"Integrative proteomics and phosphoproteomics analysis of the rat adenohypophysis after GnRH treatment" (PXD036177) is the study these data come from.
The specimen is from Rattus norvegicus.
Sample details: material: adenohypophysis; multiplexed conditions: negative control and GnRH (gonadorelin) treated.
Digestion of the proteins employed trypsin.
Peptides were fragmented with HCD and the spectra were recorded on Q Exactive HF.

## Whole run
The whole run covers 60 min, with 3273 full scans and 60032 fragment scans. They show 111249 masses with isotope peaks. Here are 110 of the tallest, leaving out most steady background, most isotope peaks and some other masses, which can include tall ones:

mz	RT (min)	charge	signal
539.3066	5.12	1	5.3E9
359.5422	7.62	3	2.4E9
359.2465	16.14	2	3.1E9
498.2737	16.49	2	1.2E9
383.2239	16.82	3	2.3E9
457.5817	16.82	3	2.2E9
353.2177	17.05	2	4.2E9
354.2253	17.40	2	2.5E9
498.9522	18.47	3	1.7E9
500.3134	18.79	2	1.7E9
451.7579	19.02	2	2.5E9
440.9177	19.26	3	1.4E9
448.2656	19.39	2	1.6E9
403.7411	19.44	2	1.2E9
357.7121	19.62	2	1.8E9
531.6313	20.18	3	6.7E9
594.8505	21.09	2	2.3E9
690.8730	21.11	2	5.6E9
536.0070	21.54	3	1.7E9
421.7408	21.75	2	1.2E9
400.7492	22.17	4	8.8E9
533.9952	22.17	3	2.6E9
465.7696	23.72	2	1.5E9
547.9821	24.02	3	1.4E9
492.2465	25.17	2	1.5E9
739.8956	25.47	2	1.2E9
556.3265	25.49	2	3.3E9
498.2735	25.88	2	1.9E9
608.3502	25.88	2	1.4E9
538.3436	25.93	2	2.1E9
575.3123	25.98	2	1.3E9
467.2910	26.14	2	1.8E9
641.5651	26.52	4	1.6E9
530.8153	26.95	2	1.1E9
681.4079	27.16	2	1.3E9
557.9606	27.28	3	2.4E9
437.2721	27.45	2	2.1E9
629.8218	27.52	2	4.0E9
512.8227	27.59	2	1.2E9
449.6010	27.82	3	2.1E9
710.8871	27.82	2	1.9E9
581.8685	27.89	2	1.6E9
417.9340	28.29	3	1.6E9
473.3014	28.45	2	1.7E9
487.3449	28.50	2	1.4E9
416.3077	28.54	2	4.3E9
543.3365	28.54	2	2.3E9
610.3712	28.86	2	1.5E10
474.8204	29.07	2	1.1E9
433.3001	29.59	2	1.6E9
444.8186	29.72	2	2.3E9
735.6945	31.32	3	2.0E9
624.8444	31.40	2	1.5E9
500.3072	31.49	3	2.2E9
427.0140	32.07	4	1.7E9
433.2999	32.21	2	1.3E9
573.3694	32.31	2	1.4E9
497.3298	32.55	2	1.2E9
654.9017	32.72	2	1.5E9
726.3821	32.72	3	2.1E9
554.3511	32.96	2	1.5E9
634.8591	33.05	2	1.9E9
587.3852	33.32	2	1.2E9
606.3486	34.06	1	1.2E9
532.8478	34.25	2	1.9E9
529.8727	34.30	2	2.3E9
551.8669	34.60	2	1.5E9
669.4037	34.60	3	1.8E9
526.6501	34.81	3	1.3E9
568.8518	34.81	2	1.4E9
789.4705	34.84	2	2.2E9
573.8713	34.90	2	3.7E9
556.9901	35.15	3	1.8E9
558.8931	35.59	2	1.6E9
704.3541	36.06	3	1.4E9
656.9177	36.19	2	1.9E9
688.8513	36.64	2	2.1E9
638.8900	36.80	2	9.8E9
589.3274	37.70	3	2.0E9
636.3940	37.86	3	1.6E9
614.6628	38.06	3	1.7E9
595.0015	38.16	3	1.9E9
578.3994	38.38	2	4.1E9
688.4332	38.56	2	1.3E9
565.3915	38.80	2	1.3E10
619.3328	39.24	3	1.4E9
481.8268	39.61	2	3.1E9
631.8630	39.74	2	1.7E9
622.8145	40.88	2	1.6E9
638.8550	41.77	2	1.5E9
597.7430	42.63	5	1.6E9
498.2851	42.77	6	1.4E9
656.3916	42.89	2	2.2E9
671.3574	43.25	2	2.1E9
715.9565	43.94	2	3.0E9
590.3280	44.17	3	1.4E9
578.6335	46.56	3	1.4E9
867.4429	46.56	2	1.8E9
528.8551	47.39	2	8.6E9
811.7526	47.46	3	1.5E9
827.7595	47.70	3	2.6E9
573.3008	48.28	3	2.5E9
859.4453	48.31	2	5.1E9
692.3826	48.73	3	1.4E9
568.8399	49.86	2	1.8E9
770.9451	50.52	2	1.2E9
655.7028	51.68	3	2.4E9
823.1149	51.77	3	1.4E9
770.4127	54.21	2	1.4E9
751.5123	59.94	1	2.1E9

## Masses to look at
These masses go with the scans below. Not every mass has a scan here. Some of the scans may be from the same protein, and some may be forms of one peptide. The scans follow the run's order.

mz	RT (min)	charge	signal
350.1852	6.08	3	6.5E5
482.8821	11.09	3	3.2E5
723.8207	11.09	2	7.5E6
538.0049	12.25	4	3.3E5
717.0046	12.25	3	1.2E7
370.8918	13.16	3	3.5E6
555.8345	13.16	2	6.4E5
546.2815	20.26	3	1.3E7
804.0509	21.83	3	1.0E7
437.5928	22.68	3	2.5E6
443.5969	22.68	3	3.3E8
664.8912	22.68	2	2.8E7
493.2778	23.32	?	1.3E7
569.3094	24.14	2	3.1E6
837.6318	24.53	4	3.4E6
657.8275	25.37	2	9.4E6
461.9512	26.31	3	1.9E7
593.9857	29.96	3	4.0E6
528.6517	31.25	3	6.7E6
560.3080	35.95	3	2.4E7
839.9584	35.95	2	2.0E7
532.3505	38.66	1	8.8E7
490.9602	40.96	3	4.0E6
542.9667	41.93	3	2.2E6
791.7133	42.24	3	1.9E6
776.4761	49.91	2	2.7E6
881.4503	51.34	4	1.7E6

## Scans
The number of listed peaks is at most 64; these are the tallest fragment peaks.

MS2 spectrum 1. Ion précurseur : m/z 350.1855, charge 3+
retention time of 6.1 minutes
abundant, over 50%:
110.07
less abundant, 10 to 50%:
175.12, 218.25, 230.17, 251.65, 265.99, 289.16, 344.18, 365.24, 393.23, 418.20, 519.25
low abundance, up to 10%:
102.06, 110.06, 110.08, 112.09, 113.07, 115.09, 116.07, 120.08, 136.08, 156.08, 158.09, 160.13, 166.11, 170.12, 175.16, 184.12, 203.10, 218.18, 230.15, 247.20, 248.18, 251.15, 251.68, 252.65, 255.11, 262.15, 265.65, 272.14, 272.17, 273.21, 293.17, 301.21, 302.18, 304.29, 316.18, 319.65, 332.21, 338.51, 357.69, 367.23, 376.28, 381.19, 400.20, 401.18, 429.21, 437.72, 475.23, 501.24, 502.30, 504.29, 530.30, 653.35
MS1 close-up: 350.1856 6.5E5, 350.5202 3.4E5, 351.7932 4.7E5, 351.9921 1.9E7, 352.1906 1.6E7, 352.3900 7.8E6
Likeliest peptide: unidentified

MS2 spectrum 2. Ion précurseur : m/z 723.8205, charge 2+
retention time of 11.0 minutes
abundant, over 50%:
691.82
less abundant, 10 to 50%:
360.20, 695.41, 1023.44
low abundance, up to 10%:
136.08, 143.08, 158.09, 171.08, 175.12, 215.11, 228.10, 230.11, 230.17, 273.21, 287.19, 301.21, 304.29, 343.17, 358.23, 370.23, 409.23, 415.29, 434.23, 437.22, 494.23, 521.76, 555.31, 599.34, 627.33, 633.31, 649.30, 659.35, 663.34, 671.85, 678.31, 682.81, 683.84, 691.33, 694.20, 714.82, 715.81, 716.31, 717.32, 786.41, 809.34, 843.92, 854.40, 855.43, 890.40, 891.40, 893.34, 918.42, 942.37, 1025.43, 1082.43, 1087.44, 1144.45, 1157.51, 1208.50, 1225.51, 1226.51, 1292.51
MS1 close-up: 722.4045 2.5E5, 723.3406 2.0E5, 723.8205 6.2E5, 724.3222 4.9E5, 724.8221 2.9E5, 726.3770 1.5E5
Likeliest peptide: (+229.16)-AGM(+15.99)GSC(+57.02)YDGAGR
Match confidence: confident, 99%
Labelled peaks:
  136.08 Imm-Y
  158.09 y1-NH3
  175.12 y1
  215.11 y2-NH3
  230.17 whole tag
  273.21 a1
  301.21 b1
  343.17 y4-NH3
  358.23 b2
  360.20 y4
  691.82 precursor-CH4SO^2+
  714.82 precursor-H2O^2+
  809.34 b6
  942.37 y9
  1023.44 b8-CH4SO
  1082.43 y11-CH4SO
  1087.44 b8
  1144.45 b9

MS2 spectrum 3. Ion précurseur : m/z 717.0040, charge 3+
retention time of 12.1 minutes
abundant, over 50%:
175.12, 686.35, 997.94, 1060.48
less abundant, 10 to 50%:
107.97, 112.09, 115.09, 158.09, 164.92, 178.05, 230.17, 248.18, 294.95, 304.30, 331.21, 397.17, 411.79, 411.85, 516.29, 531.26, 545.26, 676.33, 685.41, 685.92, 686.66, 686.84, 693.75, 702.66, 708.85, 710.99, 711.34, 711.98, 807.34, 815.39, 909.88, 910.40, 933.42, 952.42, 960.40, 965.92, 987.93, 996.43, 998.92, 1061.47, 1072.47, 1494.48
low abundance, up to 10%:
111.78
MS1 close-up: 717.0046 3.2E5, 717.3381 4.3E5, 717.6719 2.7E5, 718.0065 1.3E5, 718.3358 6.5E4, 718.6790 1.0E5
Likeliest peptide: (+229.16)-TGQC(+57.02)PC(+57.02)RPGVTGQAC(+57.02)DR
Match confidence: fairly confident, 90%
Labelled peaks:
  112.09 Imm-R-NH3
  158.09 y1-NH3
  175.12 y1
  230.17 whole tag
  331.21 b1
  516.29 b3
  545.26 b7^2+
  676.33 b4
  710.99 precursor-H2O^3+
  711.34 precursor-NH3^3+
  807.34 y7
  909.88 y16^2+
  933.42 b6
  987.93 b16^2+
  1060.48 y10
  1072.47 b7-NH3

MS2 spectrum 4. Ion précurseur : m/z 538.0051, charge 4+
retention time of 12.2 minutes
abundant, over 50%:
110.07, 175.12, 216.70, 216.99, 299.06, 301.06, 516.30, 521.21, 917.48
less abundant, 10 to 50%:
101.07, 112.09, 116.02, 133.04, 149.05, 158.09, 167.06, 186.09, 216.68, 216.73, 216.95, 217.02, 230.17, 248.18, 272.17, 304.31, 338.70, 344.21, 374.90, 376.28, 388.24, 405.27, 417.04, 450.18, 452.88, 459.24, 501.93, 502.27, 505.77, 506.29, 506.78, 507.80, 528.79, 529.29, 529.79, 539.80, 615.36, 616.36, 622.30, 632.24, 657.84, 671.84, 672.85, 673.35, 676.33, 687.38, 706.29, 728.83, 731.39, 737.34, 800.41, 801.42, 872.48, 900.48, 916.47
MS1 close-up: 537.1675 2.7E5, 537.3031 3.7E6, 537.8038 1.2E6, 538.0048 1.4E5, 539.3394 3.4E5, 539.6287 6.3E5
Same neutral mass as scan 3, at another charge and at about the same time. Shared peaks include that scan's b3, b4 and y1.
Likeliest peptide: (+229.16)-TGQC(+57.02)PC(+57.02)RPGVTGQAC(+57.02)DR
Match confidence: confident, 99%
Labelled peaks:
  101.07 Imm-Q
  112.09 Imm-R-NH3
  133.04 Imm-C(cam)
  158.09 y1-NH3
  175.12 y1
  230.17 whole tag
  388.24 b2
  450.18 y3
  516.30 b3
  521.21 y4
  622.30 b9^2+
  632.24 y5-NH3
  671.84 b10^2+
  676.33 b4
  706.29 y6
  728.83 y13-NH3^2+
  737.34 y13^2+

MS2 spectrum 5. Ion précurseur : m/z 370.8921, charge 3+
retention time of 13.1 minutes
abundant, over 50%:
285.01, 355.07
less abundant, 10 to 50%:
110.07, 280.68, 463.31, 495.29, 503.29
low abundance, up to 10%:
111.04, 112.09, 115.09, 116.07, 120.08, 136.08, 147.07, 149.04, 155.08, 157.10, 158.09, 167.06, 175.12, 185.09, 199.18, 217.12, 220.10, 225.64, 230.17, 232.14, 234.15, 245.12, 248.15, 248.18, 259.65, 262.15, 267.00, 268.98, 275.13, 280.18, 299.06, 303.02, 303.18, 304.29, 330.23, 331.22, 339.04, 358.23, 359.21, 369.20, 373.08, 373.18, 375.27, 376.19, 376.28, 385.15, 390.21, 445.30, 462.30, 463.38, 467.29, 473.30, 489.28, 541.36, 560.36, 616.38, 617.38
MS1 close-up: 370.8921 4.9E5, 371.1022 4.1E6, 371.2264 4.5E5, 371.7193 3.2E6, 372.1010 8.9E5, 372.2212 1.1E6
Likeliest peptide: (+229.16)-QHLLQSR
Match confidence: confident, 99%
Labelled peaks:
  110.07 Imm-H
  112.09 Imm-R-NH3
  158.09 y1-NH3
  175.12 y1
  230.17 whole tag
  245.12 y2-NH3
  248.15 b2^2+
  262.15 y2
  330.23 a1
  358.23 b1
  373.18 y3-NH3
  390.21 y3
  467.29 a2
  495.29 b2
  503.29 y4
  616.38 y5

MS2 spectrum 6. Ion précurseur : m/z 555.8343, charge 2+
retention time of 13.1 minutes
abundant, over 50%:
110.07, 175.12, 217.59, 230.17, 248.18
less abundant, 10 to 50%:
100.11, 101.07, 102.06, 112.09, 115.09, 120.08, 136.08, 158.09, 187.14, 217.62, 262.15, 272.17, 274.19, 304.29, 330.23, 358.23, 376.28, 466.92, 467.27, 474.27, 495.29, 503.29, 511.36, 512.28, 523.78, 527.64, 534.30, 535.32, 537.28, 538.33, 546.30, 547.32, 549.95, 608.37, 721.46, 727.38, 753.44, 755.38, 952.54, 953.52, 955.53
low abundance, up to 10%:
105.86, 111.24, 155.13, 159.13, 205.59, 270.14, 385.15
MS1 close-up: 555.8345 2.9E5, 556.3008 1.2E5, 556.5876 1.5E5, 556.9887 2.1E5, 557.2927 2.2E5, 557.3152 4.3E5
The same neutral mass as scan 5, in a different charge state and at about the same time. Recurring here: that scan's b1, b2, y1 and y2.
Likeliest peptide: (+229.16)-QHLLQSR
Match confidence: confident, 98%
Labelled peaks:
  101.07 Imm-Q
  110.07 Imm-H
  112.09 Imm-R-NH3
  158.09 y1-NH3
  175.12 y1
  230.17 whole tag
  262.15 y2
  330.23 a1
  358.23 b1
  495.29 b2
  547.32 precursor-NH3^2+
  608.37 b3
  721.46 b4
  753.44 y6

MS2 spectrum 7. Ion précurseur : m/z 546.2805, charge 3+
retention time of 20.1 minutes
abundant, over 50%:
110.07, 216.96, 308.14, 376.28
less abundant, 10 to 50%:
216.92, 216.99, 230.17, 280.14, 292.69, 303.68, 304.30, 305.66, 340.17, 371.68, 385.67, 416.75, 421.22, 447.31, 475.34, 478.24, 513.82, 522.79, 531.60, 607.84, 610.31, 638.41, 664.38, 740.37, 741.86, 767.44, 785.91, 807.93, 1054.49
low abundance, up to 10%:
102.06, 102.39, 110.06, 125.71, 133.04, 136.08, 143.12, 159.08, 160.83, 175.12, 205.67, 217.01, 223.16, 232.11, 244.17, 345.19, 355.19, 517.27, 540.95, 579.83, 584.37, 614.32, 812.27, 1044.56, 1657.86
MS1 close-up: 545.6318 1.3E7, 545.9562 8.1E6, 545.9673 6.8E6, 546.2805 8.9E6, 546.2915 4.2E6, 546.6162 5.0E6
Likeliest peptide: no reliable match

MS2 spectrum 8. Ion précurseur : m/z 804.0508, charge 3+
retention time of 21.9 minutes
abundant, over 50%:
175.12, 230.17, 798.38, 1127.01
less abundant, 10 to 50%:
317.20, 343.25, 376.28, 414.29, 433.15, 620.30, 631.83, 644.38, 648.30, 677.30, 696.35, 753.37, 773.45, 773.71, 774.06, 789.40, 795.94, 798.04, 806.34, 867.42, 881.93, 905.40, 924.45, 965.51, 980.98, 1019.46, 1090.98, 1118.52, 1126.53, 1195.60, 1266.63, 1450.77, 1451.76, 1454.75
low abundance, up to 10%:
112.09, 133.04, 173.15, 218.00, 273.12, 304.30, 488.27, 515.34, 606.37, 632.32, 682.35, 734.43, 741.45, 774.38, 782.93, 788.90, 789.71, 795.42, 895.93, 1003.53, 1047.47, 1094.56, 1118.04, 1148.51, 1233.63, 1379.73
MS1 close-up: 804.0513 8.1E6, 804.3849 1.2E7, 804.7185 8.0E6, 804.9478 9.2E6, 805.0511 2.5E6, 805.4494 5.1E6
Likeliest peptide: (+229.16)-SGNC(+57.02)PC(+57.02)K(+229.16)ENVEGGLC(+57.02)DR
Match confidence: confident, 99%
Labelled peaks:
  112.09 Imm-R-NH3
  133.04 Imm-C(cam)
  175.12 y1
  230.17 whole tag
  273.12 y2-NH3
  317.20 b1
  433.15 y3-NH3
  488.27 b3
  631.83 b7^2+
  648.30 b4
  677.30 y6
  696.35 b8^2+
  753.37 b9^2+
  798.04 precursor-H2O^3+
  798.38 precursor-NH3^3+
  806.34 y7
  867.42 b11^2+
  881.93 y13^2+
  895.93 b12^2+
  905.40 y8
  924.45 b13^2+
  980.98 b14^2+
  1019.46 y9
  1047.47 y16^2+
  1118.52 b16^2+
  1148.51 y10

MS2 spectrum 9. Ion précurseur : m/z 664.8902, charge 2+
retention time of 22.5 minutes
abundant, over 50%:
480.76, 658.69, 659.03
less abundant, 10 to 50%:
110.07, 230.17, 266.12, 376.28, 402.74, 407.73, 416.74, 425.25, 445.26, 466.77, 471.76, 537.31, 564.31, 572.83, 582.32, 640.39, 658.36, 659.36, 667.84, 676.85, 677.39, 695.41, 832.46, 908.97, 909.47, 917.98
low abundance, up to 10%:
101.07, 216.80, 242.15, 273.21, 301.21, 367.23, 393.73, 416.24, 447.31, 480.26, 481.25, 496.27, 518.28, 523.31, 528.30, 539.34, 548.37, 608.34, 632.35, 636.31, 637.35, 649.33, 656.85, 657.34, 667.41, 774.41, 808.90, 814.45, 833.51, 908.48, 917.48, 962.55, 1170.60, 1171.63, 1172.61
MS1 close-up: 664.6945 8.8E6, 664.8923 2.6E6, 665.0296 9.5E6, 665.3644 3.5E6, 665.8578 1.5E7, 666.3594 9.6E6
Likeliest peptide: (+229.16)-HEWVTAK(+229.16)
Match confidence: fairly confident, 85%
Labelled peaks:
  110.07 Imm-H
  230.17 whole tag
  367.23 b1
  376.28 y1
  447.31 y2
  496.27 b2
  833.51 y5
  962.55 y6

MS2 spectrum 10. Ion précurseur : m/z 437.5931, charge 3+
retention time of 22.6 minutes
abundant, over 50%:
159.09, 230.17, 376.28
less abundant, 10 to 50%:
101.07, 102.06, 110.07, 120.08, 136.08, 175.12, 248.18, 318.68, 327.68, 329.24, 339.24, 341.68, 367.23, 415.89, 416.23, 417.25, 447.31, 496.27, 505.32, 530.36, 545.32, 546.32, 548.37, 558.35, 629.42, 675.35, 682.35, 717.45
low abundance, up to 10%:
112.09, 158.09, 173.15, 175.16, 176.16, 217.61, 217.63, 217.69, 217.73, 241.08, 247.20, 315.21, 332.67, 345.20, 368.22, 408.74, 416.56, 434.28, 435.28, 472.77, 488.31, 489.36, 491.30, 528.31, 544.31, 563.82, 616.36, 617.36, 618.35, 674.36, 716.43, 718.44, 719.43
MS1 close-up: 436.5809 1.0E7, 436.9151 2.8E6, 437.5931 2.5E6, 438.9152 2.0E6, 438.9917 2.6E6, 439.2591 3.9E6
Compared with scan 9, the neutral mass is about 18.01 Da lighter. Shared peaks include that scan's b1, b2, y1 and y2.
Likeliest peptide: (+229.16)-HEWVT(-18.01)AK(+229.16)
Match confidence: fairly confident, 90%
Labelled peaks:
  102.06 Imm-E
  110.07 Imm-H
  159.09 Imm-W
  230.17 whole tag
  315.21 y4^2+
  332.67 b3-H2O^2+
  339.24 a1
  341.68 b3^2+
  367.23 b1
  376.28 y1
  447.31 y2
  472.77 y6^2+
  496.27 b2
  530.36 y3
  629.42 y4
  682.35 b3

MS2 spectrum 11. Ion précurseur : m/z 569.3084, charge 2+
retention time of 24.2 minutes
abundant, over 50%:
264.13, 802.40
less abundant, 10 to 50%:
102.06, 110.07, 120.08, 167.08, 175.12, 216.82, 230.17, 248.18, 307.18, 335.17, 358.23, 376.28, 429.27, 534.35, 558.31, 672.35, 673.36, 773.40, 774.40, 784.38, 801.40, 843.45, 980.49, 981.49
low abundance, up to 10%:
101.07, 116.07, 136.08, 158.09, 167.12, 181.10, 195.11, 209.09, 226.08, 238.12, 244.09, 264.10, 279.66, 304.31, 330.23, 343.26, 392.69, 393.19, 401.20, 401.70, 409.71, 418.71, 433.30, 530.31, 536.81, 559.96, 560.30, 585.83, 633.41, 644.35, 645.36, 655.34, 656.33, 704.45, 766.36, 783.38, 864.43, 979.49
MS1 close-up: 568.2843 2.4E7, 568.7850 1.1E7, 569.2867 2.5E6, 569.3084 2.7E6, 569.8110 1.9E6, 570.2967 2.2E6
Likeliest peptide: no confident match

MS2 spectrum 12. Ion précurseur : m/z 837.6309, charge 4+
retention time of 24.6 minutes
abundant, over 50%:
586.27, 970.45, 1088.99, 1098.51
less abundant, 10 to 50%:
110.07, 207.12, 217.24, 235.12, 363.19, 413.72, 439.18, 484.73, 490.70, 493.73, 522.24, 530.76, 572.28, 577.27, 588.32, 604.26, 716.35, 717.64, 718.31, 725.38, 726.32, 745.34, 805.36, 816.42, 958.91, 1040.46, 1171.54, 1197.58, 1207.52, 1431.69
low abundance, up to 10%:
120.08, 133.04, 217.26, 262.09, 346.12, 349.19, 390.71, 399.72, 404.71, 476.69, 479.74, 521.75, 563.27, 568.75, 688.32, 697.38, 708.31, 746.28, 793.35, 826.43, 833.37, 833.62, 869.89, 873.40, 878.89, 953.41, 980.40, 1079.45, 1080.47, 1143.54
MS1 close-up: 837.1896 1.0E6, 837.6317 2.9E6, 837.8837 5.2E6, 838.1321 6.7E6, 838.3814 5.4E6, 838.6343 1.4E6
Likeliest peptide: (+229.16)-AEASHTC(+57.02)GQPPEDFC(+57.02)PHVGAPGAGPQC(+57.02)QR
Match confidence: confident, 99%
Labelled peaks:
  110.07 Imm-H
  120.08 Imm-F
  133.04 Imm-C(cam)
  207.12 PH-CO internal
  235.12 PH internal
  262.09 TC(+57.02) internal
  346.12 C(+57.02)GQ internal
  363.19 b5^2+
  404.71 b6-H2O^2+
  413.72 b6^2+
  439.18 PPED internal
  484.73 b7-H2O^2+
  493.73 b7^2+
  522.24 b8^2+
  577.27 b9-H2O^2+
  586.27 b9^2+
  588.32 b4
  688.32 y5
  697.38 a5
  716.35 y14^2+
  717.64 b17^3+
  725.38 b5
  726.32 y20^3+
  745.34 y6
  746.28 PPEDFC(+57.02) internal
  793.35 b20^3+
  805.36 b13^2+
  826.43 b6
  833.37 precursor-NH3^4+
  833.62 precursor-NH3^4+ M+1
  869.89 y16^2+
  873.40 y8
  878.89 b14^2+
  953.41 y9-NH3
  958.91 b15^2+
  970.45 y9
  1040.46 y19^2+
  1080.47 y20-NH3^2+
  1088.99 y20^2+
  1098.51 y11
  1143.54 a9
  1171.54 b9
  1197.58 y12
  1431.69 y14

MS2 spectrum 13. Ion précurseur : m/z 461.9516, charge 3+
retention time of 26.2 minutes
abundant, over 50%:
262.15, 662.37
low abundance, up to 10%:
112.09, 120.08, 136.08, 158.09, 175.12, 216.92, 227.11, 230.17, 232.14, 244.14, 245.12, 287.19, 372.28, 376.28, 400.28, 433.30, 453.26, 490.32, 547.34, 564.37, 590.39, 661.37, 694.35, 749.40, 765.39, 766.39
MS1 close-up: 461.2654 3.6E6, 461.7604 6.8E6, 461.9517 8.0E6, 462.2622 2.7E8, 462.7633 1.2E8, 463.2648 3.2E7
Likeliest peptide: (+229.16)-HVDSIINK(+229.16)
Match confidence: leaning, 70%
Competing matches: (+229.16)-IGPGRTRLER (doubtful, 10%)
Labelled peaks (top candidate):
  230.17 whole tag
  376.28 y1
  490.32 y2

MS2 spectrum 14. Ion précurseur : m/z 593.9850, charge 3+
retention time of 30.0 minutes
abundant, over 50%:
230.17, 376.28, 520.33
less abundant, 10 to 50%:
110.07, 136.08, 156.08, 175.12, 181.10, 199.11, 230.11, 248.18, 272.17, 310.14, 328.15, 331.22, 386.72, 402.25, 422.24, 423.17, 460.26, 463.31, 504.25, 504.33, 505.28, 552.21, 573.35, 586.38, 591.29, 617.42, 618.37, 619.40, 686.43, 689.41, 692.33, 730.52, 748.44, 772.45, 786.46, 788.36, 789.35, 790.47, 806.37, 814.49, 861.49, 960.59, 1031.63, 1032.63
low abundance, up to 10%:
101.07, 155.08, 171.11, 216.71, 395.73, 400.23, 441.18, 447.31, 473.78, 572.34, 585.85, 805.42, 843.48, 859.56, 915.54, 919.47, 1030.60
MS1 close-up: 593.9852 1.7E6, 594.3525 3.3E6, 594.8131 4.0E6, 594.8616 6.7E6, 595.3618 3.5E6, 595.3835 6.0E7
Likeliest peptide: (+229.16)-TSSIATALNTSGAGGSR
Match confidence: confident, 99%
Labelled peaks:
  175.12 y1
  230.17 whole tag
  331.22 b1
  504.25 y6
  505.28 b3
  591.29 y7
  618.37 b4
  689.41 b5
  692.33 y8
  772.45 b6-H2O
  788.36 y9-H2O
  789.35 y9-NH3
  806.37 y9
  843.48 b7-H2O
  861.49 b7
  919.47 y10

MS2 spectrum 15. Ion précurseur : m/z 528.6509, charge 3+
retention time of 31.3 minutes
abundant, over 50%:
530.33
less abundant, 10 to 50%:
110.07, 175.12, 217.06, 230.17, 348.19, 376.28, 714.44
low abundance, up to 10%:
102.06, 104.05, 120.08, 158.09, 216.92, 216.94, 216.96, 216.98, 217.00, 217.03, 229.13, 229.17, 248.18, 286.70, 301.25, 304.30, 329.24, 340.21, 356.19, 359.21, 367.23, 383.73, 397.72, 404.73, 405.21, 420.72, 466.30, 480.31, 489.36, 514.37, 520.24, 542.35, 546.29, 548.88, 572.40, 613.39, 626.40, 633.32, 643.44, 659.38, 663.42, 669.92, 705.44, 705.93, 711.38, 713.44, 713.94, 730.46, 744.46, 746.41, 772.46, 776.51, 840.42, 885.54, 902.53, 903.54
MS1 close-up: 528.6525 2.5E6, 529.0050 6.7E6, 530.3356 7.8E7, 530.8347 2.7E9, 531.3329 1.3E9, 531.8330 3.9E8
Likeliest peptide: (+229.16)-AAHADVFAPVK(+229.16)
Match confidence: fairly confident, 90%
Labelled peaks:
  110.07 Imm-H
  120.08 Imm-F
  230.17 whole tag
  286.70 y3^2+
  348.19 b5^2+
  376.28 y1
  397.72 b6^2+
  546.29 b9-H2O^2+
  572.40 y3
  643.44 y4

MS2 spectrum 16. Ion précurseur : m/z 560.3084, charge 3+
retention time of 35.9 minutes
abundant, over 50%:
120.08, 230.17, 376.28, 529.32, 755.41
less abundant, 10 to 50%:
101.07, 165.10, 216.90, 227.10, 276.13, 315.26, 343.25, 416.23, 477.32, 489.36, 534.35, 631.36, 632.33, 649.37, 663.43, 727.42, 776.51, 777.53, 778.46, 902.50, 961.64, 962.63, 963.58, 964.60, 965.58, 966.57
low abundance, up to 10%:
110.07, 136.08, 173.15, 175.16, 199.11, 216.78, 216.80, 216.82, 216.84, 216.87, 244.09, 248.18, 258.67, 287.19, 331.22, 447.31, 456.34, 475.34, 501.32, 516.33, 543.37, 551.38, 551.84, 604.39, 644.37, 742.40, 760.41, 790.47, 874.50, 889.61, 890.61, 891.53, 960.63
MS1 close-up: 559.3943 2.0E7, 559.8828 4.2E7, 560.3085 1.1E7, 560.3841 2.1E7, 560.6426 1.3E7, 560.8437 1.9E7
Likeliest peptide: (+229.16)-GELPEFQDGTK(+229.16)
Match confidence: confident, 99%
Labelled peaks:
  101.07 Imm-Q
  120.08 Imm-F
  199.11 PE-CO internal
  227.10 PE internal
  230.17 whole tag
  244.09 QD internal
  258.67 y3-H2O^2+
  276.13 FQ internal
  287.19 b1
  376.28 y1
  416.23 b2
  477.32 y2
  501.32 a3
  516.33 y3-H2O
  529.32 b3
  534.35 y3
  631.36 y4-H2O
  649.37 y4
  727.42 a5
  755.41 b5
  760.41 y5-NH3

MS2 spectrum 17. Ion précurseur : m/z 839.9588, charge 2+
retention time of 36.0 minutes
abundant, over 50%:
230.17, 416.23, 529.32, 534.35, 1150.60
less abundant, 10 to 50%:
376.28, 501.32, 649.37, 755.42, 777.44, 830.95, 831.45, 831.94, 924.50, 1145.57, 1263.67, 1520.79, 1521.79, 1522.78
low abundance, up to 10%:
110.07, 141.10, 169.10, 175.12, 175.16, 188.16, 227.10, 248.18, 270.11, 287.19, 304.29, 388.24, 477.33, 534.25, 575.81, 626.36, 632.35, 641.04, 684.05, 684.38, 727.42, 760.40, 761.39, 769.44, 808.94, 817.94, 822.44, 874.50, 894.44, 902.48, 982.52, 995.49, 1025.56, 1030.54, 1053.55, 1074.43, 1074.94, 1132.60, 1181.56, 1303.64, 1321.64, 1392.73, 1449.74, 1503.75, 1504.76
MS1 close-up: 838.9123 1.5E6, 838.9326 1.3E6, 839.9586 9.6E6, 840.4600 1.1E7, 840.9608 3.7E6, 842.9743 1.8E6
Same neutral mass as scan 16, at another charge and at about the same time. Recurring here: that scan's b1, b2, b3, b5, y1, y2, y3 and y4.
Likeliest peptide: (+229.16)-GELPEFQDGTK(+229.16)
Match confidence: confident, 99%
Labelled peaks:
  227.10 PE internal
  230.17 whole tag
  287.19 b1
  376.28 y1
  388.24 a2
  416.23 b2
  477.33 y2
  501.32 a3
  529.32 b3
  534.35 y3
  575.81 y8^2+
  626.36 b4
  632.35 y9^2+
  649.37 y4
  727.42 a5
  755.42 b5
  760.40 y5-NH3
  777.44 y5
  830.95 precursor-H2O^2+
  831.45 precursor-NH3^2+
  902.48 b6
  924.50 y6
  1030.54 b7
  1053.55 y7
  1132.60 y8-H2O
  1145.57 b8
  1150.60 y8
  1263.67 y9
  1303.64 b10
  1392.73 y10

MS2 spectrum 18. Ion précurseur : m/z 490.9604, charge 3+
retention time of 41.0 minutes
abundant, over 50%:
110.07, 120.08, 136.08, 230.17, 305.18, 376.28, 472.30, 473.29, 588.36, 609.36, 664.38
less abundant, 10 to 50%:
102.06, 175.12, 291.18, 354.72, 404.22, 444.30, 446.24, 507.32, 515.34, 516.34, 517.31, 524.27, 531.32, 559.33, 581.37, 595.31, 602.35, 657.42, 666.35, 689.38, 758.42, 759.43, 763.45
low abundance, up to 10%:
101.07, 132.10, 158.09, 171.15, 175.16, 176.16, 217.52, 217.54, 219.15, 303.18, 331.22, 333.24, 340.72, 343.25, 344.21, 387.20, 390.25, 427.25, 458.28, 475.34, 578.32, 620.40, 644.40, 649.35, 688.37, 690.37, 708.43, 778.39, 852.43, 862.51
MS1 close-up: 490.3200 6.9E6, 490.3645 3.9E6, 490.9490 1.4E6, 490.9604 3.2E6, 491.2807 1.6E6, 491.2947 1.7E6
Likeliest peptide: (+229.16)-LEHVVFLTGAR
Match confidence: confident, 99%
Labelled peaks:
  102.06 Imm-E
  110.07 Imm-H
  120.08 Imm-F
  158.09 y1-NH3
  175.12 y1
  230.17 whole tag
  303.18 y3
  305.18 b3^2+
  343.25 b1
  354.72 b4^2+
  387.20 y4-NH3
  404.22 y4
  444.30 a2
  472.30 b2
  517.31 y5
  581.37 a3
  609.36 b3
  664.38 y6
  708.43 b4
  763.45 y7
  862.51 y8

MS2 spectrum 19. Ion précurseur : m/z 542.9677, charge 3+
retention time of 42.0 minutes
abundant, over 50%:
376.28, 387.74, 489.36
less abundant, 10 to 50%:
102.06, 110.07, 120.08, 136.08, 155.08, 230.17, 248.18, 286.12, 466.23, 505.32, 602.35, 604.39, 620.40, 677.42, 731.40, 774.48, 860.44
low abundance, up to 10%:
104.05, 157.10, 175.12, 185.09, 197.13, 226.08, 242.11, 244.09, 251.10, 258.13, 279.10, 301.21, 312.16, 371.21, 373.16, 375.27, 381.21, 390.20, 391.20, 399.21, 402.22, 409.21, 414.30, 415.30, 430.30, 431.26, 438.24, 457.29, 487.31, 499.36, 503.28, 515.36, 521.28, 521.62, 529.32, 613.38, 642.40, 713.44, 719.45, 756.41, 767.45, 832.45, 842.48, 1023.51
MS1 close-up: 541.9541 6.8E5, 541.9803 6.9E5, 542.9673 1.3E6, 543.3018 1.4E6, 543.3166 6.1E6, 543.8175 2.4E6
Likeliest peptide: (+229.16)-C(+57.02)LVEEYVEK(+229.16)
Match confidence: confident, 99%
Labelled peaks:
  102.06 Imm-E
  136.08 Imm-Y
  230.17 whole tag
  376.28 y1
  390.20 b1
  487.31 y2-H2O
  503.28 b2
  505.32 y2
  602.35 b3
  604.39 y3
  731.40 b4
  767.45 y4
  832.45 a5
  860.44 b5
  1023.51 b6

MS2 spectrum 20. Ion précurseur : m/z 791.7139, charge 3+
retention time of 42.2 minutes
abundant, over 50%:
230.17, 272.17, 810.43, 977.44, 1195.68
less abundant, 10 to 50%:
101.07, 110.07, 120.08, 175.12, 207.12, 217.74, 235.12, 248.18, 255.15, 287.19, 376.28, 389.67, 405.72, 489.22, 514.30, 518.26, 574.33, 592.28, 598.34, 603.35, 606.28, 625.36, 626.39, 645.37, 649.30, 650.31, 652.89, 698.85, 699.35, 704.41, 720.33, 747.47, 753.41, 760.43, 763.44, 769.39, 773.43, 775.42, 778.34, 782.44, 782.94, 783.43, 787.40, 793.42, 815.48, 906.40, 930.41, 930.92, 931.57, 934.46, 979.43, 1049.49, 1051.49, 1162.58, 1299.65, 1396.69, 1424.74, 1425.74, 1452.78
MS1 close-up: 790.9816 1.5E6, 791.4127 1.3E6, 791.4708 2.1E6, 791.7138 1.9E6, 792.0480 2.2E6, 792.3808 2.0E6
Likeliest peptide: (+229.16)-C(+57.02)QMEQAPHLDFGTDLEPR
Match confidence: confident, 99%
Labelled peaks:
  101.07 Imm-Q
  110.07 Imm-H
  120.08 Imm-F
  175.12 y1
  207.12 PH-CO internal
  230.17 whole tag
  235.12 PH internal
  255.15 y2-NH3
  272.17 y2
  514.30 y4
  518.26 b2
  606.28 b8^2+
  649.30 b3
  650.31 y11^2+
  698.85 y12^2+
  699.35 y12^2+ M+1
  720.33 b10^2+
  769.39 y7-H2O
  778.34 b4
  787.40 y7
  906.40 b5
  930.41 b14^2+
  934.46 y8
  977.44 b6
  1049.49 y9
  1051.49 b16^2+
  1162.58 y10
  1396.69 y12

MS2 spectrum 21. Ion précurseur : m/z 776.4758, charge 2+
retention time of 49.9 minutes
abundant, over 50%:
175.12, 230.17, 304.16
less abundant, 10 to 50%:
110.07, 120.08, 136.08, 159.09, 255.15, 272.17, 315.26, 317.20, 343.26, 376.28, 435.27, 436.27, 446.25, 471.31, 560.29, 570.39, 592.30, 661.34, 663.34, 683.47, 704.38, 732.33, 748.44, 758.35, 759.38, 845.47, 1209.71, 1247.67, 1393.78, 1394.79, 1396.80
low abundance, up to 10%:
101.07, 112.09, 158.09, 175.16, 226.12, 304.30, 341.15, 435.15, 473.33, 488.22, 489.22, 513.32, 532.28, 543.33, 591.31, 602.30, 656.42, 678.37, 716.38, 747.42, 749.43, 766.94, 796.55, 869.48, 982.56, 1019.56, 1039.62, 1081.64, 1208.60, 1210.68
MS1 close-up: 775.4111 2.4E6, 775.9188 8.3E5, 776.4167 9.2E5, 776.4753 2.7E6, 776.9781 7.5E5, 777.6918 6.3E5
Likeliest peptide: (+229.16)-LQVILNEIQPR
Match confidence: confident, 99%
Labelled peaks:
  101.07 Imm-Q
  112.09 Imm-R-NH3
  158.09 y1-NH3
  175.12 y1
  230.17 whole tag
  255.15 y2-NH3
  272.17 y2
  315.26 a1
  343.26 b1
  471.31 b2
  513.32 y4
  570.39 b3
  683.47 b4
  796.55 b5
  869.48 y7
  982.56 y8
  1039.62 b7
  1081.64 y9
  1209.71 y10

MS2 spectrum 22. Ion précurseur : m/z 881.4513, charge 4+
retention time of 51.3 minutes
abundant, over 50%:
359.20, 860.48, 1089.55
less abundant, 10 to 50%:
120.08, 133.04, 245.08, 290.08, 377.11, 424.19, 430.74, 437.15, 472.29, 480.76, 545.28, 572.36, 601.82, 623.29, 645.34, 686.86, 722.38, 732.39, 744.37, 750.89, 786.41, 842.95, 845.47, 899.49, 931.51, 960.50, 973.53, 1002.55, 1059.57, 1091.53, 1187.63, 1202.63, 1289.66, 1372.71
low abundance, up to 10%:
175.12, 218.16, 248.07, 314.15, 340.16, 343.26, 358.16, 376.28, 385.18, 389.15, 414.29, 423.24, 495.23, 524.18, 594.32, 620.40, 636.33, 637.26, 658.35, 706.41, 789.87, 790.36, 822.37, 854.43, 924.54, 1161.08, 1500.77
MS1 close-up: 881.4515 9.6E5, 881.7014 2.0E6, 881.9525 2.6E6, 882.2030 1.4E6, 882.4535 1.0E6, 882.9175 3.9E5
Likeliest peptide: (+229.16)-IASAC(+57.02)LDELSC(+57.02)EFLLAGAGGAGAGAAPGPHLPSR
Match confidence: confident, 99%
Labelled peaks:
  120.08 Imm-F
  133.04 Imm-C(cam)
  175.12 y1
  245.08 DE internal
  248.07 SC(+57.02) internal
  290.08 C(+57.02)E internal
  343.26 b1
  358.16 LDE internal
  359.20 y3
  377.11 SC(+57.02)E internal
  389.15 C(+57.02)LD internal
  414.29 b2
  430.74 y8^2+
  437.15 C(+57.02)EF internal
  472.29 y4
  524.18 SC(+57.02)EF internal
  572.36 b4
  594.32 y13^2+
  658.35 y15^2+
  686.86 y16^2+
  706.41 y6
  722.38 y17^2+
  732.39 b5
  750.89 y18^2+
  786.41 y19^2+
  842.95 y20^2+
  845.47 b6
  860.48 y8
  899.49 y21^2+
  931.51 y9
  960.50 b7
  1002.55 y10
  1059.57 y11
  1089.55 b8
  1161.08 y25^2+
  1187.63 y13
  1202.63 b9
  1289.66 b10
  1372.71 y16
  1500.77 y18

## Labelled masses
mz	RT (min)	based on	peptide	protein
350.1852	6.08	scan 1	unknown	-
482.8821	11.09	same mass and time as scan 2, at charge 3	(+229.16)-AGM(+15.99)GSC(+57.02)YDGAGR	Lamc3
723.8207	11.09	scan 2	(+229.16)-AGM(+15.99)GSC(+57.02)YDGAGR	Lamc3
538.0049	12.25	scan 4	(+229.16)-TGQC(+57.02)PC(+57.02)RPGVTGQAC(+57.02)DR	Lamc3
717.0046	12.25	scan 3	(+229.16)-TGQC(+57.02)PC(+57.02)RPGVTGQAC(+57.02)DR	Lamc3
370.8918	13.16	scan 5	(+229.16)-QHLLQSR	Thada
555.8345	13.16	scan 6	(+229.16)-QHLLQSR	Thada
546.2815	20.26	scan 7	unknown	-
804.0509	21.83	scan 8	(+229.16)-SGNC(+57.02)PC(+57.02)K(+229.16)ENVEGGLC(+57.02)DR	Lamc3
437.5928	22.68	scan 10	(+229.16)-HEWVT(-18.01)AK(+229.16)	Gcsh
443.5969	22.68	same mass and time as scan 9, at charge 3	(+229.16)-HEWVTAK(+229.16)	Gcsh
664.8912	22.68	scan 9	(+229.16)-HEWVTAK(+229.16)	Gcsh
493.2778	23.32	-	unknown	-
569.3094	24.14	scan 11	unknown	-
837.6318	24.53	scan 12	(+229.16)-AEASHTC(+57.02)GQPPEDFC(+57.02)PHVGAPGAGPQC(+57.02)QR	Lamc3
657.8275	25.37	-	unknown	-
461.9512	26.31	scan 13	(+229.16)-HVDSIINK(+229.16) (uncertain)	Map7d1, if the peptide is right
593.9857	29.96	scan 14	(+229.16)-TSSIATALNTSGAGGSR	Mink1
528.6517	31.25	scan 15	(+229.16)-AAHADVFAPVK(+229.16)	Chpf
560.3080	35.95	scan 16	(+229.16)-GELPEFQDGTK(+229.16)	Aip
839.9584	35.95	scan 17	(+229.16)-GELPEFQDGTK(+229.16)	Aip
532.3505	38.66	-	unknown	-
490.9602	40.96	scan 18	(+229.16)-LEHVVFLTGAR	Chpf
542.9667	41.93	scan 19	(+229.16)-C(+57.02)LVEEYVEK(+229.16)	Mcrip1
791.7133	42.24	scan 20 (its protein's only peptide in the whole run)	(+229.16)-C(+57.02)QMEQAPHLDFGTDLEPR	Dipk1a (rests on one peptide)
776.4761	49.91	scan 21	(+229.16)-LQVILNEIQPR	Thada
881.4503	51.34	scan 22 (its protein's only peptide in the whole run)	(+229.16)-IASAC(+57.02)LDELSC(+57.02)EFLLAGAGGAGAGAAPGPHLPSR	Ube2q1 (rests on one peptide)

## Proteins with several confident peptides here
- Scans 2, 3, 4, 8 and 12: 4 peptides of Laminin subunit gamma 3 (Lamc3, A0ABK0LIN4). These scans cover residues 80-91, 108-136, 505-521 and 995-1011 of its 1637 residues.
- Scans 5, 6 and 21: 2 peptides of tRNA (32-2'-O)-methyltransferase regulator THADA (Thada, A0ABK0L617). These scans cover residues 984-994 and 1094-1100 of its 1942 residues.
- Scans 15 and 18: 2 peptides of Hexosyltransferase (Chpf, F7F860). These scans cover residues 141-151 and 552-562 of its 770 residues.